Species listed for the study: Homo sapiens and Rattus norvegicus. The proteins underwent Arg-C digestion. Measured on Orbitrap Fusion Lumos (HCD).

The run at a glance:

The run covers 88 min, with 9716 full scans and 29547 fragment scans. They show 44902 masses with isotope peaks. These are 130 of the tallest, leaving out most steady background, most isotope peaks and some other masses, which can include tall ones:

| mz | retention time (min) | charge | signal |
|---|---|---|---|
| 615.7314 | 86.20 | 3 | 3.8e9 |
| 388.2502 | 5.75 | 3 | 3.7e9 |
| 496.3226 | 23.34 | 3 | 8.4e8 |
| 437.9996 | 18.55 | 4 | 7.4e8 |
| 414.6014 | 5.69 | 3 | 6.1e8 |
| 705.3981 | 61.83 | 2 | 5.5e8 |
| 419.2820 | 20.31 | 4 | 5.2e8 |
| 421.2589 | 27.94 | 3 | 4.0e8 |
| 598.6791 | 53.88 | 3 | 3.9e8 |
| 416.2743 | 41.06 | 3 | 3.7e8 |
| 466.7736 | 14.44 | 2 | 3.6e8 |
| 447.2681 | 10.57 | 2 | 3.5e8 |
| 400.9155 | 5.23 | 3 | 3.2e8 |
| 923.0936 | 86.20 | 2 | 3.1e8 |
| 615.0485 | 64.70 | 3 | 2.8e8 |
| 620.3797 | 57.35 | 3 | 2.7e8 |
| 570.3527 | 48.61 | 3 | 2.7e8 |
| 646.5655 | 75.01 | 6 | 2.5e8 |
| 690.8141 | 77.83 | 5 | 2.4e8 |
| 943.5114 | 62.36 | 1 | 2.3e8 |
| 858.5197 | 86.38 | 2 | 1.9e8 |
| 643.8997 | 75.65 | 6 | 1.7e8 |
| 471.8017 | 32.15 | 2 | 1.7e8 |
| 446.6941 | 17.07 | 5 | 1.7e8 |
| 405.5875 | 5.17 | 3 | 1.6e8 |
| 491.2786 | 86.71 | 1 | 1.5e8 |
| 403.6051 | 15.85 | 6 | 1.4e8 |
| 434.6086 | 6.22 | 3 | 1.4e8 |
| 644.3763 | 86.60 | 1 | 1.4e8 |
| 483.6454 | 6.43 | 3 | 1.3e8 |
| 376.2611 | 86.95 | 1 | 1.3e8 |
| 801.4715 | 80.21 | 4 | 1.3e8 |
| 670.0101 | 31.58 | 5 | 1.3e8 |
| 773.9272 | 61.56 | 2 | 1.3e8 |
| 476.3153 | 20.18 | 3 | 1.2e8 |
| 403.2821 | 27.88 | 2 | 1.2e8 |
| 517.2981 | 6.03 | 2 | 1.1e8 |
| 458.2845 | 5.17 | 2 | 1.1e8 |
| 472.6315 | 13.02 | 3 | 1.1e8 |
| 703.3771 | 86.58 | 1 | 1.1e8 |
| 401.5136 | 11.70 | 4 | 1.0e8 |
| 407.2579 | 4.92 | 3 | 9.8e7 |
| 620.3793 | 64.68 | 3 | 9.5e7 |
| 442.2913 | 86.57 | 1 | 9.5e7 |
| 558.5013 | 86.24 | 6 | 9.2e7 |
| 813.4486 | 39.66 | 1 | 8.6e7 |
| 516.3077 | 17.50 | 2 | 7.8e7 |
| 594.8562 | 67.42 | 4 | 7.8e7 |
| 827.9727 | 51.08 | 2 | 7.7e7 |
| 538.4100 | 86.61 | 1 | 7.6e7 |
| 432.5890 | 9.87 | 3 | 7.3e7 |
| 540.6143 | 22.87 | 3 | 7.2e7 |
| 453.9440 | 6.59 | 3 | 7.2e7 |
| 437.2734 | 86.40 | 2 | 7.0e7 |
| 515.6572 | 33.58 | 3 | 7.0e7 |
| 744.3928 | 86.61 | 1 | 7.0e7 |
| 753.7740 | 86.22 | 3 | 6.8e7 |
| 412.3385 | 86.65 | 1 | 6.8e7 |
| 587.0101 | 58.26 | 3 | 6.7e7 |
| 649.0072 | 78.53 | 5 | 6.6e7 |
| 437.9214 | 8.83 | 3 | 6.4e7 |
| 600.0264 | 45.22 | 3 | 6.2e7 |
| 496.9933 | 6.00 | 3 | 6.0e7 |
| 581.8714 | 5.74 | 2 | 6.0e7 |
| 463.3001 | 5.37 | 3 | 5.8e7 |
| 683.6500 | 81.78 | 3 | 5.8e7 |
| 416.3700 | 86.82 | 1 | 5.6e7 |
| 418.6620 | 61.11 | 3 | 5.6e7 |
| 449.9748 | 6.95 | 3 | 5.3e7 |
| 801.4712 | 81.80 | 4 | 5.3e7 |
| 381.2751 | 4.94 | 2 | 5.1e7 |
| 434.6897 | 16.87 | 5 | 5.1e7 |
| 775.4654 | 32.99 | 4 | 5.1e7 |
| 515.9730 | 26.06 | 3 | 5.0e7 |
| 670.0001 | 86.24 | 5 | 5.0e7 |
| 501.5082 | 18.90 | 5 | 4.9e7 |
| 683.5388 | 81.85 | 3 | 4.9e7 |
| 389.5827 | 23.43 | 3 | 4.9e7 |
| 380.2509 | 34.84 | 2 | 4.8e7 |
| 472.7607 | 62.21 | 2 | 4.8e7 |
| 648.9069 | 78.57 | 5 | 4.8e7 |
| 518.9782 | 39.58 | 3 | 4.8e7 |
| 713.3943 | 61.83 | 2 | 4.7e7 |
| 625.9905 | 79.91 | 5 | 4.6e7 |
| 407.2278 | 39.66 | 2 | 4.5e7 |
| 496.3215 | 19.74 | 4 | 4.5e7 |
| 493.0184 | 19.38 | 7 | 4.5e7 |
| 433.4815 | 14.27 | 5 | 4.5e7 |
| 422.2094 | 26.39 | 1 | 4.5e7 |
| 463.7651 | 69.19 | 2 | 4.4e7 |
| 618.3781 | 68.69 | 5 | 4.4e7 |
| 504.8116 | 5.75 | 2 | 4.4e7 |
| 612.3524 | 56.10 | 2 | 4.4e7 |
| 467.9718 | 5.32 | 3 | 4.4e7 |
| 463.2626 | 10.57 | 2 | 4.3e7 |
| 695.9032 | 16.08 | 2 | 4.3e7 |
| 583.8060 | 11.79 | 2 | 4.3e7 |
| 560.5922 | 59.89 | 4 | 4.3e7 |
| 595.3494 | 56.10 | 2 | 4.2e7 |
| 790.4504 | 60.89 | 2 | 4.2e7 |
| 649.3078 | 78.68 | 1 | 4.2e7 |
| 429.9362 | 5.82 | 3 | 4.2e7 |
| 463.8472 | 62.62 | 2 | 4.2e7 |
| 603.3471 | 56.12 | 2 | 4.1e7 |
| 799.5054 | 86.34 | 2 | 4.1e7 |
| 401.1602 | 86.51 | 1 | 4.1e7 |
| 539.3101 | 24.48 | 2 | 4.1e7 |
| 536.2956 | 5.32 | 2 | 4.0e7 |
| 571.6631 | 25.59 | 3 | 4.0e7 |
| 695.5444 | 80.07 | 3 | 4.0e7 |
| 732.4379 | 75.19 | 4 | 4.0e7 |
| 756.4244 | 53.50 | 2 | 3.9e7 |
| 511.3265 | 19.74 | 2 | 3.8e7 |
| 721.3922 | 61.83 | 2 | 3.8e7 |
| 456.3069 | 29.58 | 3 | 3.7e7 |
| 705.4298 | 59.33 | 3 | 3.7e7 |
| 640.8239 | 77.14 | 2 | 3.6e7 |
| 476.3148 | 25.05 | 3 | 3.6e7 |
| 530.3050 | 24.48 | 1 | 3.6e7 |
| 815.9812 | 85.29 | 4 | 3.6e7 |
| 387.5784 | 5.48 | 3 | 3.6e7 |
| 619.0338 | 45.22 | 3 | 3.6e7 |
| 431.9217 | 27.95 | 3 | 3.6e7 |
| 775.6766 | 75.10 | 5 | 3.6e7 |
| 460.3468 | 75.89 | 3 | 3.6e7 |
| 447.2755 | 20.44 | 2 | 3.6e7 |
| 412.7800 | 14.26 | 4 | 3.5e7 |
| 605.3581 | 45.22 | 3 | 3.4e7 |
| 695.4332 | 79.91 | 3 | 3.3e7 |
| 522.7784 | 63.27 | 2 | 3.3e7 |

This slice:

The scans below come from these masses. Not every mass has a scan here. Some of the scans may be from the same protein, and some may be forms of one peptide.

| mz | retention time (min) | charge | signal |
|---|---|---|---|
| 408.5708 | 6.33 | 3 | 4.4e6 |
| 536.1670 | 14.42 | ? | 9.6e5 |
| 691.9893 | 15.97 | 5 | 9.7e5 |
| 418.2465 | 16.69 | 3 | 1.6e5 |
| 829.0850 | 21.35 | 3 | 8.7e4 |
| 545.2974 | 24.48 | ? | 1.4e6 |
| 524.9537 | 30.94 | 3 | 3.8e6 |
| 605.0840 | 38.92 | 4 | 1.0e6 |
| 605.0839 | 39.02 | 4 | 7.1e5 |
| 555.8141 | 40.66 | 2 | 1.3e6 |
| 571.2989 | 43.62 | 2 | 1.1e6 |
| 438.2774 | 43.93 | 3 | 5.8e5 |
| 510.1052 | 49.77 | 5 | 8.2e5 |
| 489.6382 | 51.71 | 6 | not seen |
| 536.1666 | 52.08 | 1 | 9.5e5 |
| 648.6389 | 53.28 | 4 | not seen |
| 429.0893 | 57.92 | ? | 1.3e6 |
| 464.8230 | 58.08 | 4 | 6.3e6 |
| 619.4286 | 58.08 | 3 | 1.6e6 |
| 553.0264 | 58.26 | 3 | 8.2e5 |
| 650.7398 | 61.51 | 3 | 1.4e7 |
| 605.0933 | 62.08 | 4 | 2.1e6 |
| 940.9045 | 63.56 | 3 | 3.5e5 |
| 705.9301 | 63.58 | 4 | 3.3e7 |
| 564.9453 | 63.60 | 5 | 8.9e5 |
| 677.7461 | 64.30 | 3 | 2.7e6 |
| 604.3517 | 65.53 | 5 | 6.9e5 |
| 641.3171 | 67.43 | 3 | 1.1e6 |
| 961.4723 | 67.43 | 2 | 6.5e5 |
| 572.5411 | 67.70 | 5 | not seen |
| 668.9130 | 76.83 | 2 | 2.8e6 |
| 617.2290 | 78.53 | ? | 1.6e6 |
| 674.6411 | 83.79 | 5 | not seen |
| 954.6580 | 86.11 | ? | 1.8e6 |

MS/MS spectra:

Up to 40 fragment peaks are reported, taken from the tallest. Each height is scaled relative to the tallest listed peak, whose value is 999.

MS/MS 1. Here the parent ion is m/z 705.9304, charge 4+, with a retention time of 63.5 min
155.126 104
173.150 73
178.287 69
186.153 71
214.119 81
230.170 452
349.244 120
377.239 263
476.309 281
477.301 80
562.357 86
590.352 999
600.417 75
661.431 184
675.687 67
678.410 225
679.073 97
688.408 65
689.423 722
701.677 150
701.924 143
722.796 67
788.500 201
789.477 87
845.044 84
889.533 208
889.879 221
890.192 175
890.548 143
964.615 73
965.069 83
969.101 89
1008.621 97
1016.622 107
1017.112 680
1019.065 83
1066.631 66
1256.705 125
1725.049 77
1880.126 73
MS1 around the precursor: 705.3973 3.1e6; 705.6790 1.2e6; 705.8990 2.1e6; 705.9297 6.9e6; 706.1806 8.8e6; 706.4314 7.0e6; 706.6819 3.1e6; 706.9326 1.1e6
Peak labels: [(590.352, "b3"), (689.423, "b4"), (1017.112, "y13^2"), (230.170, "whole tag"), (476.309, "b2"), (377.239, "b1"), (678.410, "y13^3"), (788.500, "b5"), (701.677, "parent-17^4"), (701.924, "parent-17^4 isotope"), (349.244, "a1"), (562.357, "a3"), (214.119, "internal VN"), (1066.631, "y14^2")]
Likeliest peptide: [TMT6plex]-FVNVVPTFGK[TMT6plex]K[TMT6plex]K[TMT6plex]GPNANS
Estimated confidence: high
From: Ubiquitin-like FUBI-ribosomal protein eS30 fusion protein (FAU, P62861, Homo sapiens)

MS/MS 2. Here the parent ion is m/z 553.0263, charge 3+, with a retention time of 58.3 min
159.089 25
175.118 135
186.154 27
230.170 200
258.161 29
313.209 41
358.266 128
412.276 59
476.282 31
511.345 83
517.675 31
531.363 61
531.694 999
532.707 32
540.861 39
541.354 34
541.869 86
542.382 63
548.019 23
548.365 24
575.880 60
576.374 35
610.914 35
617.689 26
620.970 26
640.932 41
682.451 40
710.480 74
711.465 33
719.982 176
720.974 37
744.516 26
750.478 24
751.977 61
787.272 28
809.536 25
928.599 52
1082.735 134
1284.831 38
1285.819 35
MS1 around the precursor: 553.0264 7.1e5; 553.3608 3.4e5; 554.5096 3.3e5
Peak labels: [(531.694, "parent-64^3"), (230.170, "whole tag"), (175.118, "y1"), (1082.735, "y8"), (541.869, "y8^2"), (511.345, "b3-64"), (412.276, "b2-64"), (640.932, "y10^2"), (1284.831, "b8"), (476.282, "b2"), (750.478, "b6-64")]
Likeliest peptide: [TMT6plex]-M[Oxidation]VVPAALK[TMT6plex]VVR
Estimated confidence: high
From: Large ribosomal subunit protein uL13 (RPL13A, P40429, Homo sapiens) (or a close relative)

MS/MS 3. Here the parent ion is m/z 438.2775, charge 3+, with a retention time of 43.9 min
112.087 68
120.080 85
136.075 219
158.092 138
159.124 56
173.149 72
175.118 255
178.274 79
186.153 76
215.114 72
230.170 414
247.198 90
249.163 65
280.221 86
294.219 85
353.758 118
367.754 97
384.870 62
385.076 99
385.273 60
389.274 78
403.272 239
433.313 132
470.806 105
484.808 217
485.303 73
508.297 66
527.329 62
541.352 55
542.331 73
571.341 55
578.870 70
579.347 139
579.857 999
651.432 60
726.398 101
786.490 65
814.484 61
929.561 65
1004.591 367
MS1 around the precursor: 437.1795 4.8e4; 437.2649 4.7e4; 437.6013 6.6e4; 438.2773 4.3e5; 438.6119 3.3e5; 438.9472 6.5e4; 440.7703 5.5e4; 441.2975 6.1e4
Peak labels: [(230.170, "whole tag"), (175.118, "y1"), (403.272, "b3^2"), (136.075, "Imm-Y"), (484.808, "b4^2"), (158.092, "y1-17"), (726.398, "y6"), (367.754, "b2^2"), (120.080, "Imm-F"), (294.219, "b1^2"), (215.114, "y2-17"), (112.087, "Imm-R-17"), (508.297, "y4"), (541.352, "b5^2")]
Likeliest peptide: [TMT6plex]-K[TMT6plex]FAYLGR
Estimated confidence: very high
From: Large ribosomal subunit protein uL13 (RPL13A, P40429, Homo sapiens)

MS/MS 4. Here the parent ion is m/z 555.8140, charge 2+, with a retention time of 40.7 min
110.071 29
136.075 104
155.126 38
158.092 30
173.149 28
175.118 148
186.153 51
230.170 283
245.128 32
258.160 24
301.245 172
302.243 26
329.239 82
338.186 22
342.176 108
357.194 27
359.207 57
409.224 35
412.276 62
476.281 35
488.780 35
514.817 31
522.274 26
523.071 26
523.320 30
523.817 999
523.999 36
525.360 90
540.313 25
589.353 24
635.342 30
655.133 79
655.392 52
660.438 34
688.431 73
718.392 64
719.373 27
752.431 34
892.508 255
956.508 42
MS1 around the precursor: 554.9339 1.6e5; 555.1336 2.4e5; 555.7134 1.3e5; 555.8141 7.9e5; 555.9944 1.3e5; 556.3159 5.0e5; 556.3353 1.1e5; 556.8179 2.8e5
Peak labels: [(523.817, "parent-64^2"), (230.170, "whole tag"), (301.245, "a1"), (175.118, "y1"), (342.176, "y3-17"), (136.075, "Imm-Y"), (525.360, "b3-64"), (329.239, "b1"), (688.431, "b4-64"), (718.392, "y6-64"), (412.276, "b2-64"), (359.207, "y3"), (476.281, "b2"), (752.431, "b4"), (245.128, "y2-17"), (158.092, "y1-17"), (635.342, "y5"), (522.274, "y4"), (589.353, "b3")]
Likeliest peptide: [TMT6plex]-VM[Oxidation]LYPSR
Estimated confidence: very high
From: Large ribosomal subunit protein eL33 (RPL35A, P18077, Homo sapiens)

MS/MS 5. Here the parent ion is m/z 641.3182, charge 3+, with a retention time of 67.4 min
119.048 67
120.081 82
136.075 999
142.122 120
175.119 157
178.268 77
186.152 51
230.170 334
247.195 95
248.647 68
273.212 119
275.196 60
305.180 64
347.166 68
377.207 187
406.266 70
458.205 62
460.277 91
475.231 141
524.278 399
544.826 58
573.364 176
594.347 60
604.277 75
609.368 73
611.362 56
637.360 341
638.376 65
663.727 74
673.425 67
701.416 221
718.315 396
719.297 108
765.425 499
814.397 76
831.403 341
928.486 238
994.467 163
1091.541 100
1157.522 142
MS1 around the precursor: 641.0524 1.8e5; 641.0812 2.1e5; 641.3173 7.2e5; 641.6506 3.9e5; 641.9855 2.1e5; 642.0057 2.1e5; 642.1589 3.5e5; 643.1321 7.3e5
Peak labels: [(136.075, "Imm-Y"), (765.425, "b4"), (524.278, "b2"), (718.315, "y6"), (637.360, "b3"), (831.403, "y7"), (230.170, "whole tag"), (928.486, "b5"), (377.207, "b1"), (573.364, "b3-64"), (994.467, "y8"), (175.119, "y1"), (1157.522, "y9"), (475.231, "y4"), (1091.541, "b6"), (460.277, "b2-64"), (120.081, "Imm-F"), (604.277, "y5"), (609.368, "a3"), (347.166, "y3"), (458.205, "y4-17")]
Likeliest peptide: [TMT6plex]-M[Oxidation]FLQYYLNEQGDR
Estimated confidence: very high
From: H/ACA ribonucleoprotein complex subunit 3 (NOP10, Q9NPE3, Homo sapiens)

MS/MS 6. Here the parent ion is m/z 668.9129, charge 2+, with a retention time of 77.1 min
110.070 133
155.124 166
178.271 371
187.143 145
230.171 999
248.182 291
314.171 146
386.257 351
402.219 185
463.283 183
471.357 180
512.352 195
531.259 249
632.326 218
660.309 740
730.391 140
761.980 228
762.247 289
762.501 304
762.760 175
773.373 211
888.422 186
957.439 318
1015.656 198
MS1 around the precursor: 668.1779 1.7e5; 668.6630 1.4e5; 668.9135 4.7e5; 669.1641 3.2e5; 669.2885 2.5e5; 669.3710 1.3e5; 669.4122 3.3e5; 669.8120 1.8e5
Peak labels: no ion series assigned
Likeliest peptide: no confident match

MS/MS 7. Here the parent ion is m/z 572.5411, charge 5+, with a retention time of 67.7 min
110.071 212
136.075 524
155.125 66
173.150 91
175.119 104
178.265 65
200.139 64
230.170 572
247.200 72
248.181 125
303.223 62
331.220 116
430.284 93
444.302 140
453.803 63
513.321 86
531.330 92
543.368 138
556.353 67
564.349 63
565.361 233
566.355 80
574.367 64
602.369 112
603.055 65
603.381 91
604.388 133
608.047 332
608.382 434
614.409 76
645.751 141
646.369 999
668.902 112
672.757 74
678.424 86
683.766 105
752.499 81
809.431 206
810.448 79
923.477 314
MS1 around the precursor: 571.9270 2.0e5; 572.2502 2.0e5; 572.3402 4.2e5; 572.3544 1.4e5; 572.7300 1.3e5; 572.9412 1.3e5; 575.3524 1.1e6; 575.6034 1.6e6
Peak labels: [(646.369, "b4"), (230.170, "whole tag"), (136.075, "Imm-Y"), (608.382, "y13^3 isotope"), (608.047, "y13^3"), (923.477, "b6"), (565.361, "y12^3"), (110.071, "Imm-H"), (809.431, "b5"), (645.751, "y14^3"), (444.302, "b2"), (604.388, "y10^2"), (331.220, "b1"), (668.902, "y11^2"), (683.766, "y15^3"), (175.119, "y1"), (531.330, "b3"), (513.321, "b3-18"), (453.803, "y7^2"), (303.223, "a1")]
Likeliest peptide: [TMT6plex]-TLSDYNIQK[TMT6plex]ESTLHLVLRLR picked at isotope +1
Estimated confidence: very high
From: Ubiquitin-ribosomal protein eL40 fusion protein (UBA52, P62987, Homo sapiens) (or a close relative)

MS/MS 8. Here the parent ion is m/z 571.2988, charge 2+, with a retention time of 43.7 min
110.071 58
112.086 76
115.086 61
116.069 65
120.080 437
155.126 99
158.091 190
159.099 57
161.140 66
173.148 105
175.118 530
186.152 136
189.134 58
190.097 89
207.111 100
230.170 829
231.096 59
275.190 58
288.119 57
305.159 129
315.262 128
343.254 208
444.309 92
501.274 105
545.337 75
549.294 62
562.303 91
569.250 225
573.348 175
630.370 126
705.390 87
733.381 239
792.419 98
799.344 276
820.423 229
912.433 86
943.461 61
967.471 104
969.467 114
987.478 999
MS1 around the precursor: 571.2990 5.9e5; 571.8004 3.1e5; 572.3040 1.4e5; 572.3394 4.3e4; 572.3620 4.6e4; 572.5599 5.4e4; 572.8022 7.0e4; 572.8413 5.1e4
Peak labels: [(230.170, "whole tag"), (175.118, "y1"), (120.080, "Imm-F"), (799.344, "y7"), (733.381, "b5"), (820.423, "b6"), (569.250, "y5"), (343.254, "b1"), (158.091, "y1-17"), (573.348, "b3"), (305.159, "y2-17"), (315.262, "a1"), (630.370, "b4"), (967.471, "b7"), (792.419, "a6"), (444.309, "b2"), (562.303, "parent-18^2"), (112.086, "Imm-R-17"), (231.096, "internal TE"), (288.119, "internal TEG")]
Likeliest peptide: [+229.1629]-LTEGCSFR
Estimated confidence: high
From: Small ribosomal subunit protein eS27 (RPS27, P42677, Homo sapiens) (or a close relative)

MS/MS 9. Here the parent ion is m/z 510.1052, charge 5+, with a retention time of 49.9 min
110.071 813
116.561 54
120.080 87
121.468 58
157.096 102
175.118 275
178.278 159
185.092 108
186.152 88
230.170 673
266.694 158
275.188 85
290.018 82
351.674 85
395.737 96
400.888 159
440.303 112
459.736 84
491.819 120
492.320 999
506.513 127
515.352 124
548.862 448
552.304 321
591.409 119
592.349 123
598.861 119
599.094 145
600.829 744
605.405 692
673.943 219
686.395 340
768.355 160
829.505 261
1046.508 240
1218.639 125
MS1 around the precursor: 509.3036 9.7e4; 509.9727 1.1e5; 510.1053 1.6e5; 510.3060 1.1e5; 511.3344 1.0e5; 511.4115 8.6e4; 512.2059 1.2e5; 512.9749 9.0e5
Peak labels: [(492.320, "b5^2"), (110.071, "Imm-H"), (600.829, "y8^2"), (605.405, "b7^2"), (230.170, "whole tag"), (548.862, "b6^2"), (552.304, "y7^2"), (175.118, "y1"), (400.888, "y8^3"), (266.694, "y2^2"), (515.352, "y2-17"), (185.092, "internal PS"), (157.096, "internal PS-28"), (395.737, "y4^2")]
Likeliest peptide: [TMT6plex]-PLAK[TMT6plex]DLLHPSPEEEK[TMT6plex]R
Estimated confidence: very high
From: Small ribosomal subunit protein eS27 (RPS27, P42677, Homo sapiens)

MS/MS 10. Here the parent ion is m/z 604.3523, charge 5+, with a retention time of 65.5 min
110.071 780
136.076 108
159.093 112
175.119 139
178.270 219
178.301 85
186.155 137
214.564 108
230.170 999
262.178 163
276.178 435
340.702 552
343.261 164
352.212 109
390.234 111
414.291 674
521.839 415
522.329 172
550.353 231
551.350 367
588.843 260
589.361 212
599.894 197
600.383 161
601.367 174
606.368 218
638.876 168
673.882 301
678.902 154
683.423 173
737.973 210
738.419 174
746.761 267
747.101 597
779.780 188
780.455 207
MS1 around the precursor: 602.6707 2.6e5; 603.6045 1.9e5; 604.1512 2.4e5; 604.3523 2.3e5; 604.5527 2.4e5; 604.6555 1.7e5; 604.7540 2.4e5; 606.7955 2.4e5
Peak labels: [(230.170, "whole tag"), (110.071, "Imm-H"), (414.291, "b2"), (747.101, "y15^3 isotope"), (340.702, "b4^2"), (276.178, "b3^2"), (551.350, "b3"), (746.761, "y15^3"), (588.843, "y8^2"), (779.780, "y16^3"), (601.367, "internal GWK[TMT6plex]"), (175.119, "y1"), (159.093, "Imm-W"), (390.234, "b5^2"), (136.076, "Imm-Y")]
Likeliest peptide: [TMT6plex]-LAHEVGWK[TMT6plex]YQAVTATLEEK[TMT6plex]R picked at isotope +1
Estimated confidence: high
From: Large ribosomal subunit protein uL13 (RPL13A, P40429, Homo sapiens)

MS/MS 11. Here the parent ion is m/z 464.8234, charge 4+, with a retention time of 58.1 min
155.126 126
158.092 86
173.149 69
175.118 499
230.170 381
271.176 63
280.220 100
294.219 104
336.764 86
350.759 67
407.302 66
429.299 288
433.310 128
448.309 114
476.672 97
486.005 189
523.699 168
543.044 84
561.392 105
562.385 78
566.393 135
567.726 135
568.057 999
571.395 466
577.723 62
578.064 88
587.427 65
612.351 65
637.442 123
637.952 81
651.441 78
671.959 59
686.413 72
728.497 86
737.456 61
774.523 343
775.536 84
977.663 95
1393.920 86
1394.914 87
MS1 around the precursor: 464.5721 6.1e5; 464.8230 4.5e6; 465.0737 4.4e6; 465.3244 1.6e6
Peak labels: [(175.118, "y1"), (571.395, "y5"), (230.170, "whole tag"), (429.299, "b5^3"), (486.005, "b7^3"), (523.699, "b8^3"), (448.309, "b6^3"), (561.392, "b9^3"), (294.219, "b1^2"), (728.497, "b7^2"), (158.092, "y1-17"), (686.413, "y6"), (350.759, "b2^2"), (407.302, "b3^2"), (587.427, "b1"), (271.176, "y2-17"), (671.959, "b6^2")]
Likeliest peptide: [TMT6plex]-K[TMT6plex]LIK[TMT6plex]DGLIIR
Estimated confidence: very high
From: Large ribosomal subunit protein eL19 (RPL19, P84098, Homo sapiens)

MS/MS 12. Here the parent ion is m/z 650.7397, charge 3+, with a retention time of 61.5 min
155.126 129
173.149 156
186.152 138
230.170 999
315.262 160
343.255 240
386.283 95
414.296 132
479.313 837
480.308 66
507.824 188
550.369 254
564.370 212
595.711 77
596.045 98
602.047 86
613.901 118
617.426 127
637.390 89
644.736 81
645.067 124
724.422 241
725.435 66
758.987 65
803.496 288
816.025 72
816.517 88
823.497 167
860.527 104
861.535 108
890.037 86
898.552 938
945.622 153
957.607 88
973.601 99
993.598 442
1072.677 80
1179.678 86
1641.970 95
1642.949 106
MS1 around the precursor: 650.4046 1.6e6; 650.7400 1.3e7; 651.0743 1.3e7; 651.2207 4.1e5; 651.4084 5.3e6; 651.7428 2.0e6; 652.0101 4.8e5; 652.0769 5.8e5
Peak labels: [(230.170, "whole tag"), (479.313, "b5^2"), (993.598, "y7"), (724.422, "y4"), (343.255, "b1"), (564.370, "b7^2"), (507.824, "b6^2"), (823.497, "y5"), (315.262, "a1"), (414.296, "b2"), (645.067, "parent-17^3"), (613.901, "b8^2"), (386.283, "b3^2"), (637.390, "y3"), (957.607, "b5"), (1179.678, "y9"), (644.736, "parent-18^3")]
Likeliest peptide: [TMT6plex]-LAK[TMT6plex]ADGIVSK[TMT6plex]NF
Estimated confidence: very high
From: Small ribosomal subunit protein eS21 (RPS21, P63220, Homo sapiens)

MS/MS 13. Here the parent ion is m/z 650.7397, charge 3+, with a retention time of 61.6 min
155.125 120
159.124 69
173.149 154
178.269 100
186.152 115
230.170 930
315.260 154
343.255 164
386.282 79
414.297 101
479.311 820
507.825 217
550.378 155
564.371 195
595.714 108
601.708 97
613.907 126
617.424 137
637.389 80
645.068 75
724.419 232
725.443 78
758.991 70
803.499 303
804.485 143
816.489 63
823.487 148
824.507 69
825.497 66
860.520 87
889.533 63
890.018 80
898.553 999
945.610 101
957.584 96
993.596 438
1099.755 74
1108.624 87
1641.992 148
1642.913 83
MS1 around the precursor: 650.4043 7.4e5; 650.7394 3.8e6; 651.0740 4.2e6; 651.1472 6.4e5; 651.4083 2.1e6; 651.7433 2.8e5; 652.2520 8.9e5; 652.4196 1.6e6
The same precursor as scan 12 and at about the same time. The peaks in common include scan 12's b5^2, b6^2, b7^2, b8^2, y3, y4, y5 and y7.
Peak labels: [(230.170, "whole tag"), (479.311, "b5^2"), (993.596, "y7"), (724.419, "y4"), (507.825, "b6^2"), (564.371, "b7^2"), (343.255, "b1"), (315.260, "a1"), (823.487, "y5"), (804.485, "y11^2"), (613.907, "b8^2"), (414.297, "b2"), (1108.624, "y8"), (637.389, "y3"), (386.282, "b3^2"), (645.068, "parent-17^3")]
Likeliest peptide: [TMT6plex]-LAK[TMT6plex]ADGIVSK[TMT6plex]NF
Estimated confidence: very high
From: Small ribosomal subunit protein eS21 (RPS21, P63220, Homo sapiens)

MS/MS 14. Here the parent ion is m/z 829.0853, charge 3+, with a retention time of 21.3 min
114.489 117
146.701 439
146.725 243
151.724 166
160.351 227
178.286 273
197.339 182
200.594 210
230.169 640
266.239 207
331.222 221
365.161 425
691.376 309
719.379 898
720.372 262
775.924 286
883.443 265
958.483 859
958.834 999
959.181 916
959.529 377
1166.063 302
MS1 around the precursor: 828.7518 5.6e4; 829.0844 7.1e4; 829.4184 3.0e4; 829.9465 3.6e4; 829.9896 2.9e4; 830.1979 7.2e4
Peak labels: [(719.379, "b5"), (230.169, "whole tag"), (365.161, "y3"), (883.443, "y14^2"), (331.222, "b1")]
Likeliest peptide: [+229.1629]-TTASEPVEQSEATSK[+229.1629]DCSR picked at isotope +1
Estimated confidence: low
From: Pre-mRNA-splicing regulator WTAP (WTAP, Q15007, Homo sapiens), if the peptide is right

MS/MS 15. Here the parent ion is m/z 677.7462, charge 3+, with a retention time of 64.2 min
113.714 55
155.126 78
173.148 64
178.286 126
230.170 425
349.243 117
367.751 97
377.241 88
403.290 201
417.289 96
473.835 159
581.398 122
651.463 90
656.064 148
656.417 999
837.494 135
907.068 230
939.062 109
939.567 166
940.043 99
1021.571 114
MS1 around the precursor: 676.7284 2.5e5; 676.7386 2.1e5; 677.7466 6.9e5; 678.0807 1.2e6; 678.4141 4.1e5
Peak labels: [(656.417, "parent-64^3"), (230.170, "whole tag"), (473.835, "b4^2"), (837.494, "y7"), (349.243, "a1"), (367.751, "b2^2"), (417.289, "b3^2"), (377.241, "b1")]
Likeliest peptide: [TMT6plex]-FK[TMT6plex]VLM[Oxidation]TQQPRPVL
Estimated confidence: high
From: H/ACA ribonucleoprotein complex subunit 3 (NOP10, Q9NPE3, Homo sapiens)

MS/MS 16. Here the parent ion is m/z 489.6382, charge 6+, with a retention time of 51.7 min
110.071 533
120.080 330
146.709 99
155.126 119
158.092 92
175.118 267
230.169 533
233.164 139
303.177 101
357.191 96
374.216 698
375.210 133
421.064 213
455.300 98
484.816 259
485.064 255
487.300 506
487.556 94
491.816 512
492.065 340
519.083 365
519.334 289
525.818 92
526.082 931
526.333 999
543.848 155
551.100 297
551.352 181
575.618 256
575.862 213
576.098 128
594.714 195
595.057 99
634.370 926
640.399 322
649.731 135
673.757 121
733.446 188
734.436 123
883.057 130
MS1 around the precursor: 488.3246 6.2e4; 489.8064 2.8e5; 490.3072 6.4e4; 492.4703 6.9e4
Peak labels: [(634.370, "y5"), (374.216, "y3"), (230.169, "whole tag"), (110.071, "Imm-H"), (487.300, "y4"), (120.080, "Imm-F"), (175.118, "y1"), (733.446, "y6"), (303.177, "y2"), (357.191, "y3-17"), (158.092, "y1-17")]
Likeliest peptide: [TMT6plex]-ELEK[TMT6plex]K[TMT6plex]FSGK[TMT6plex]HVVFIAQR
Estimated confidence: high
From: Small ribosomal subunit protein eS7 (RPS7, P62081, Homo sapiens)

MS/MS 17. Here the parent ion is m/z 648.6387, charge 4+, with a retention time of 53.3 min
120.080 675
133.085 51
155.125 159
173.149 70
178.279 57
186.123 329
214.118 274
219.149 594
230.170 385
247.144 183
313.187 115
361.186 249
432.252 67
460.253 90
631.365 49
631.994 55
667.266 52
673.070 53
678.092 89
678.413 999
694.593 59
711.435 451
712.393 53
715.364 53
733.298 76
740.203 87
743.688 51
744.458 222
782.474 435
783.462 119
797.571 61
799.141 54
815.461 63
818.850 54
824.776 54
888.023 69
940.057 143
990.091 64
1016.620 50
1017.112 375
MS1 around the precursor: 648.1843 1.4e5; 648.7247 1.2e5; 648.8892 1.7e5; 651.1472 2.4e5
Compared with scan 1, the neutral mass is about 229.17 Da lighter. Recurring here: that scan's y13^2 and y13^3. Shifted by that mass: that scan's b2 to 247.144, b3 to 361.186, b4 to 460.253.
Peak labels: [(678.413, "y13^3"), (120.080, "Imm-F"), (219.149, "a2"), (711.435, "y14^3"), (782.474, "y16^3"), (230.170, "whole tag"), (1017.112, "y13^2"), (186.123, "internal VN-28"), (214.118, "internal VN"), (361.186, "b3"), (744.458, "y15^3"), (247.144, "b2"), (313.187, "internal VNV"), (460.253, "b4")]
Likeliest peptide: FVNVVPTFGK[TMT6plex]K[TMT6plex]K[TMT6plex]GPNANS
Estimated confidence: low
From: Ubiquitin-like FUBI-ribosomal protein eS30 fusion protein (FAU, P62861, Homo sapiens), if the peptide is right

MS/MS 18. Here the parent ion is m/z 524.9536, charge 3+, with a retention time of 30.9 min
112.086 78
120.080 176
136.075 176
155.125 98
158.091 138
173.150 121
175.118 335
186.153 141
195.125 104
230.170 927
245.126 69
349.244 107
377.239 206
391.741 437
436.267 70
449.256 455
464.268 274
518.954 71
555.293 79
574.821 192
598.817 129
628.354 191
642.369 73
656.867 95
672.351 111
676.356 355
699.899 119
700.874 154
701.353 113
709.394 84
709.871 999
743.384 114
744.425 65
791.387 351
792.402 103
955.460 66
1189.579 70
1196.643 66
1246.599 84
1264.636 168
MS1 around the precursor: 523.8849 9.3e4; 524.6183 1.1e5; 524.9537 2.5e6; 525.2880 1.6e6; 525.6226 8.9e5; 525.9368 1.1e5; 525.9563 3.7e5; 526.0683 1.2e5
Peak labels: [(230.170, "whole tag"), (449.256, "y5^2"), (391.741, "y4^2"), (676.356, "b4"), (791.387, "b5"), (175.118, "y1"), (464.268, "b2"), (377.239, "b1"), (574.821, "b6^2"), (136.075, "Imm-Y"), (120.080, "Imm-F"), (158.091, "y1-17"), (598.817, "y8^2"), (349.244, "a1"), (555.293, "y7^2"), (112.086, "Imm-R-17"), (518.954, "parent-18^3"), (245.126, "y2-17")]
Likeliest peptide: [TMT6plex]-FSPDDK[TMT6plex]YSR
Estimated confidence: very high
From: H/ACA ribonucleoprotein complex subunit 3 (NOP10, Q9NPE3, Homo sapiens)

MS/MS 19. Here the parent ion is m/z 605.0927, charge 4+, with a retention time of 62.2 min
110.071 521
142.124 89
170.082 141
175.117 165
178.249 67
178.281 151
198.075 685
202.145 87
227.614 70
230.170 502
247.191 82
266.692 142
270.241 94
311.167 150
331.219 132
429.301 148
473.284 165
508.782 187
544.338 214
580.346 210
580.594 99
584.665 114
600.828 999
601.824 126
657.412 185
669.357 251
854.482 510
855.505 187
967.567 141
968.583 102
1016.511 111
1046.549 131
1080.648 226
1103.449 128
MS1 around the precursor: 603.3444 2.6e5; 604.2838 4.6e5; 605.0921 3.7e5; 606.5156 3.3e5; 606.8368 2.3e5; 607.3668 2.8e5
Relative to scan 9, the neutral mass is about 129.15 Da lighter. The peaks in common include that scan's y1, y2^2 and y8^2.
Peak labels: [(600.828, "y8^2"), (110.071, "Imm-H"), (854.482, "b5"), (230.170, "whole tag"), (669.357, "y9^2"), (1080.648, "b7"), (508.782, "y6^2"), (175.117, "y1"), (266.692, "y2^2"), (967.567, "b6"), (331.219, "y3^2")]
Likeliest peptide: [TMT6plex]-PLAK[Succinyl]DLLHPSPEEEK[TMT6plex]R
Estimated confidence: high
From: Small ribosomal subunit protein eS27 (RPS27, P42677, Homo sapiens)

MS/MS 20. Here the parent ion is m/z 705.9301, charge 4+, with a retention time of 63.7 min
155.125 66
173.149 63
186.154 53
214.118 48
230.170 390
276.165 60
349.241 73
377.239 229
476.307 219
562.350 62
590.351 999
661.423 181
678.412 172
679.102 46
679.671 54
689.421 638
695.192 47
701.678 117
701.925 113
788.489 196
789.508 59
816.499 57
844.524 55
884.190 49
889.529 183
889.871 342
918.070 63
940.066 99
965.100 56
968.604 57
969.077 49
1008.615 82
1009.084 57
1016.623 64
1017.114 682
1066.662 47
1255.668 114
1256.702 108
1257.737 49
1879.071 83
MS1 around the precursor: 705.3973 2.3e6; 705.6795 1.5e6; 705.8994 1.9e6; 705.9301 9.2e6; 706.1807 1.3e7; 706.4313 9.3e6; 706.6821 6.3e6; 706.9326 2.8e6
Same precursor as scan 1 and at about the same time. The peaks in common include that scan's b1, b2, b3, b4, b5, y13^2 and y13^3.
Peak labels: [(590.351, "b3"), (1017.114, "y13^2"), (689.421, "b4"), (230.170, "whole tag"), (377.239, "b1"), (476.307, "b2"), (788.489, "b5"), (661.423, "a4"), (678.412, "y13^3"), (701.678, "parent-17^4"), (701.925, "parent-17^4 isotope"), (349.241, "a1"), (918.070, "y11^2"), (562.350, "a3"), (844.524, "y10^2"), (214.118, "internal VN")]
Likeliest peptide: [TMT6plex]-FVNVVPTFGK[TMT6plex]K[TMT6plex]K[TMT6plex]GPNANS
Estimated confidence: high
From: Ubiquitin-like FUBI-ribosomal protein eS30 fusion protein (FAU, P62861, Homo sapiens)

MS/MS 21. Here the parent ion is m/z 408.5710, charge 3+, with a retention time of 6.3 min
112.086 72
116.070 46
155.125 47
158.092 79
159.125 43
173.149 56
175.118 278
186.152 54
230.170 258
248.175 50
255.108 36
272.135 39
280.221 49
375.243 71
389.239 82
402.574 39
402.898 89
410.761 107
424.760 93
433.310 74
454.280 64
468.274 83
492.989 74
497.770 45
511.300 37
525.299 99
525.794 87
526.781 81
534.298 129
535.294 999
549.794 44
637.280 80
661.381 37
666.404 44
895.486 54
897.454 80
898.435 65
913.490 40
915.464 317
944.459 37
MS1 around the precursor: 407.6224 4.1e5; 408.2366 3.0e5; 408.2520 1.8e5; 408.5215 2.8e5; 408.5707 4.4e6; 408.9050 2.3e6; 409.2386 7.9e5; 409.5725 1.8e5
Peak labels: [(175.118, "y1"), (230.170, "whole tag"), (525.299, "b6^2"), (424.760, "b4^2"), (402.898, "parent-17^3"), (468.274, "b5^2"), (389.239, "b3^2"), (637.280, "y6"), (158.092, "y1-17"), (112.086, "Imm-R-17"), (272.135, "y2-17")]
Likeliest peptide: [+229.1629]-K[+229.1629]CSASNR
Estimated confidence: high
From: Small ribosomal subunit protein eS21 (RPS21, P63220, Homo sapiens)

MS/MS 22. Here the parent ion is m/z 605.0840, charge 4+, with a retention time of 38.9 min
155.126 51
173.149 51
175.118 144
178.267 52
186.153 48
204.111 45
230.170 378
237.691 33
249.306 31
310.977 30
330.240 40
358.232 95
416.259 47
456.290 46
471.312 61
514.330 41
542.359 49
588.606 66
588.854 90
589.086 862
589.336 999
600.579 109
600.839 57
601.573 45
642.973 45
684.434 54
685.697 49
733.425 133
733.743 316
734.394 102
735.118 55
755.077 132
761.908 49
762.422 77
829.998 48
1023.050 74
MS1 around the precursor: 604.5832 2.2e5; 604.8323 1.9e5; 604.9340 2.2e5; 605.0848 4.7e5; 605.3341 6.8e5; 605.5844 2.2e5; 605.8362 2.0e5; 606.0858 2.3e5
Peak labels: [(589.336, "parent-64^4 isotope"), (589.086, "parent-64^4"), (230.170, "whole tag"), (175.118, "y1"), (600.579, "parent-18^4"), (358.232, "b1"), (471.312, "b2"), (542.359, "b3"), (761.908, "b9^2"), (514.330, "b5^2"), (330.240, "a1")]
Likeliest peptide: [+229.1629]-QLAQK[+229.1629]YNCDK[+229.1629]M[+15.9949]ICR
Estimated confidence: high
From: Ubiquitin-ribosomal protein eL40 fusion protein (UBA52, P62987, Homo sapiens)

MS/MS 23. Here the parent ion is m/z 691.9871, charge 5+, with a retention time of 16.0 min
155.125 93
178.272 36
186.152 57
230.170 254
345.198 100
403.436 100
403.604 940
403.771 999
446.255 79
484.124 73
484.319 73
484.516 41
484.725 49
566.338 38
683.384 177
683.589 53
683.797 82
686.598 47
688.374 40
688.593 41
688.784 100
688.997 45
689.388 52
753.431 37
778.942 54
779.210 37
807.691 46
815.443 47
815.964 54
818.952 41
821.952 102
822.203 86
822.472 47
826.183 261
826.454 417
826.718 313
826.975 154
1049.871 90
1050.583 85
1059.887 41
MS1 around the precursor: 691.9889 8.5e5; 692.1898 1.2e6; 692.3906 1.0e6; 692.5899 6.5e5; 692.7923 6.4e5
Peak labels: no ion series assigned
Likeliest peptide: no peptide assigned

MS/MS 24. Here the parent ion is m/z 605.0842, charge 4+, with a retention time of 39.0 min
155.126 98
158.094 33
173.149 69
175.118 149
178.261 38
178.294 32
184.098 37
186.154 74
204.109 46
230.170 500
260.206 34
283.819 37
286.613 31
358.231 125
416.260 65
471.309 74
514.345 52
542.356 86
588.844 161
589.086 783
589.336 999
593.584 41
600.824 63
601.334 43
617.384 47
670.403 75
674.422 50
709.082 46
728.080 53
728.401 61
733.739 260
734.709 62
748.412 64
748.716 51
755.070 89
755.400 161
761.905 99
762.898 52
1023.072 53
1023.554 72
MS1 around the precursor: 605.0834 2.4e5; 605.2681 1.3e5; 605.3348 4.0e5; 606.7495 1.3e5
Same precursor as scan 22 and at about the same time. The peaks in common include scan 22's b1, b2, b3, b9^2 and y1.
Peak labels: [(589.336, "parent-64^4 isotope"), (589.086, "parent-64^4"), (230.170, "whole tag"), (175.118, "y1"), (358.231, "b1"), (761.905, "b9^2"), (542.356, "b3"), (670.403, "b4"), (471.309, "b2"), (748.412, "b13^3"), (600.824, "parent-17^4"), (514.345, "b5^2"), (158.094, "y1-17")]
Likeliest peptide: [+229.1629]-QLAQK[+229.1629]YNCDK[+229.1629]M[+15.9949]ICR
Estimated confidence: high
From: Ubiquitin-ribosomal protein eL40 fusion protein (UBA52, P62987, Homo sapiens)

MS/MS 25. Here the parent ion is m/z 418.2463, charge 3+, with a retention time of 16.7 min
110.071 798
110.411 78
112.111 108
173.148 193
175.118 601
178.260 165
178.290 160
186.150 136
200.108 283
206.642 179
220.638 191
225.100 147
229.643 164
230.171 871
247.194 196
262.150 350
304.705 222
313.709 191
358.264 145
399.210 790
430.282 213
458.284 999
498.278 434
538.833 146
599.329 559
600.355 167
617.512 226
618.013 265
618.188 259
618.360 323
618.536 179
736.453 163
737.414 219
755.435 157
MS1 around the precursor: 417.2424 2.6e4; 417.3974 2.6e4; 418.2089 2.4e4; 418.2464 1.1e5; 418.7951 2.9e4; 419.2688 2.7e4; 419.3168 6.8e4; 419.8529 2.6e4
Peak labels: [(458.284, "b1"), (230.171, "whole tag"), (110.071, "Imm-H"), (399.210, "y3"), (175.118, "y1"), (599.329, "y5"), (498.278, "y4"), (262.150, "y2"), (200.108, "y3^2"), (430.282, "a1"), (229.643, "b1^2"), (225.100, "internal HS")]
Likeliest peptide: [TMT6plex]-K[Succinyl]PVTVHSR
Estimated confidence: high
From: Large ribosomal subunit protein eL19 (RPL19, P84098, Homo sapiens)

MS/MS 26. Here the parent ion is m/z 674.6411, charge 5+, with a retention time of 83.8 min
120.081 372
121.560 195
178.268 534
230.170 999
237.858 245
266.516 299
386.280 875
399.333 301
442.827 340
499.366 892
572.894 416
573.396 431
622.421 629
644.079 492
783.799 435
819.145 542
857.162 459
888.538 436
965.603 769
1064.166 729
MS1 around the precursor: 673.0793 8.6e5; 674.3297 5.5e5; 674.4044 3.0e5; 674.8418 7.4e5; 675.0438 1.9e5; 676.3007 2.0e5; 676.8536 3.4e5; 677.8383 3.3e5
Peak labels: [(230.170, "whole tag"), (499.366, "b5^2"), (386.280, "b3^2"), (965.603, "y12^2"), (622.421, "b7^2"), (644.079, "y12^3"), (573.396, "b6^2 isotope"), (572.894, "b6^2"), (120.081, "Imm-F"), (442.827, "b4^2")]
Likeliest peptide: [TMT6plex]-K[TMT6plex]AIIIFVPVPQLK[TMT6plex]SFQK[TMT6plex]IQVR
Estimated confidence: high
From: Small ribosomal subunit protein eS7 (RPS7, P62081, Homo sapiens)

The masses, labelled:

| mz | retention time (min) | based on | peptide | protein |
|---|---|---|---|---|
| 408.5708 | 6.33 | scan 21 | [+229.1629]-K[+229.1629]CSASNR | RPS21 |
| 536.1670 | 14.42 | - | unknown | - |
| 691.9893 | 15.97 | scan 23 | unknown | - |
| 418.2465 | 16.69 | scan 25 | [TMT6plex]-K[Succinyl]PVTVHSR | RPL19 |
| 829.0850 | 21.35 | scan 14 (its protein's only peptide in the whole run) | [+229.1629]-TTASEPVEQSEATSK[+229.1629]DCSR picked at isotope +1 (uncertain) | WTAP, if the peptide is right (rests on one peptide) |
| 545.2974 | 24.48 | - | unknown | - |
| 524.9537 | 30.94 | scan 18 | [TMT6plex]-FSPDDK[TMT6plex]YSR | NOP10 |
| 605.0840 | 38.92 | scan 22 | [+229.1629]-QLAQK[+229.1629]YNCDK[+229.1629]M[+15.9949]ICR | UBA52 |
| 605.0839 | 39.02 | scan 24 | [+229.1629]-QLAQK[+229.1629]YNCDK[+229.1629]M[+15.9949]ICR | UBA52 |
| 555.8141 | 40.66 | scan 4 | [TMT6plex]-VM[Oxidation]LYPSR | RPL35A |
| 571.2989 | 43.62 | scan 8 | [+229.1629]-LTEGCSFR | RPS27 (or a close relative) |
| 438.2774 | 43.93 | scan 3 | [TMT6plex]-K[TMT6plex]FAYLGR | RPL13A |
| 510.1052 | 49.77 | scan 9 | [TMT6plex]-PLAK[TMT6plex]DLLHPSPEEEK[TMT6plex]R | RPS27 |
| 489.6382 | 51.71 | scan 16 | [TMT6plex]-ELEK[TMT6plex]K[TMT6plex]FSGK[TMT6plex]HVVFIAQR | RPS7 |
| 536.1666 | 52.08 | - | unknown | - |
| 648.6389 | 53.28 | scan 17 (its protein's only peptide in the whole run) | FVNVVPTFGK[TMT6plex]K[TMT6plex]K[TMT6plex]GPNANS (uncertain) | FAU, if the peptide is right (rests on one peptide) |
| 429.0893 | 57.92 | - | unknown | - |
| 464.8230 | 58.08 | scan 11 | [TMT6plex]-K[TMT6plex]LIK[TMT6plex]DGLIIR | RPL19 |
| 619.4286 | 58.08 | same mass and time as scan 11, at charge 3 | [TMT6plex]-K[TMT6plex]LIK[TMT6plex]DGLIIR | RPL19 |
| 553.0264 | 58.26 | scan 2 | [TMT6plex]-M[Oxidation]VVPAALK[TMT6plex]VVR | RPL13A (or a close relative) |
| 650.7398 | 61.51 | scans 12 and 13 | [TMT6plex]-LAK[TMT6plex]ADGIVSK[TMT6plex]NF | RPS21 |
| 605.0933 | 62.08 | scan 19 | [TMT6plex]-PLAK[Succinyl]DLLHPSPEEEK[TMT6plex]R | RPS27 |
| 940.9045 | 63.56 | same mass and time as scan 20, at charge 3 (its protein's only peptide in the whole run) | [TMT6plex]-FVNVVPTFGK[TMT6plex]K[TMT6plex]K[TMT6plex]GPNANS | FAU (rests on one peptide) |
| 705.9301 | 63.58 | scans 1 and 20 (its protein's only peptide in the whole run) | [TMT6plex]-FVNVVPTFGK[TMT6plex]K[TMT6plex]K[TMT6plex]GPNANS | FAU (rests on one peptide) |
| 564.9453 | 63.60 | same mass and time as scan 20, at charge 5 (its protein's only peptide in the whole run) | [TMT6plex]-FVNVVPTFGK[TMT6plex]K[TMT6plex]K[TMT6plex]GPNANS | FAU (rests on one peptide) |
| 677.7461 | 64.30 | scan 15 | [TMT6plex]-FK[TMT6plex]VLM[Oxidation]TQQPRPVL | NOP10 |
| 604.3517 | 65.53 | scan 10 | [TMT6plex]-LAHEVGWK[TMT6plex]YQAVTATLEEK[TMT6plex]R picked at isotope +1 | RPL13A |
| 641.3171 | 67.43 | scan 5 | [TMT6plex]-M[Oxidation]FLQYYLNEQGDR | NOP10 |
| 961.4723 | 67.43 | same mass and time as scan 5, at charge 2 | [TMT6plex]-M[Oxidation]FLQYYLNEQGDR | NOP10 |
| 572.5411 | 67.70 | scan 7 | [TMT6plex]-TLSDYNIQK[TMT6plex]ESTLHLVLRLR picked at isotope +1 | UBA52 (or a close relative) |
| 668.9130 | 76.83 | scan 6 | unknown | - |
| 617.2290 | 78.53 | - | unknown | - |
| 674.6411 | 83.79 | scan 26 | [TMT6plex]-K[TMT6plex]AIIIFVPVPQLK[TMT6plex]SFQK[TMT6plex]IQVR | RPS7 |
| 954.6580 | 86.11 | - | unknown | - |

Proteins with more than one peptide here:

- Scans 2, 3 and 10: 3 peptides of Large ribosomal subunit protein uL13 (RPL13A, P40429, Homo sapiens). These scans cover residues 118-128 and 134-160 of its 203 residues. 1 of the peptides could also come from a close relative.
- Scans 5, 15 and 18: 3 peptides of H/ACA ribonucleoprotein complex subunit 3 (NOP10, Q9NPE3, Homo sapiens). These scans cover residues 1-13, 35-43 and 52-64 of its 64 residues.
- Scans 7, 22 and 24: 2 peptides of Ubiquitin-ribosomal protein eL40 fusion protein (UBA52, P62987, Homo sapiens). These scans cover residues 55-74 and 84-97 of its 128 residues. 1 of the peptides could also come from a close relative.
- Scans 8, 9 and 19: 2 peptides of Small ribosomal subunit protein eS27 (RPS27, P42677, Homo sapiens). These scans cover residues 2-17 and 73-80 of its 84 residues. 1 of the peptides could also come from a close relative.
- Scans 11 and 25: 2 peptides of Large ribosomal subunit protein eL19 (RPL19, P84098, Homo sapiens). These scans cover residues 43-60 of its 196 residues.
- Scans 12, 13 and 21: 2 peptides of Small ribosomal subunit protein eS21 (RPS21, P63220, Homo sapiens). These scans cover residues 16-22 and 72-83 of its 83 residues.
- Scans 16 and 26: 2 peptides of Small ribosomal subunit protein eS7 (RPS7, P62081, Homo sapiens). These scans cover residues 58-78 and 82-98 of its 194 residues.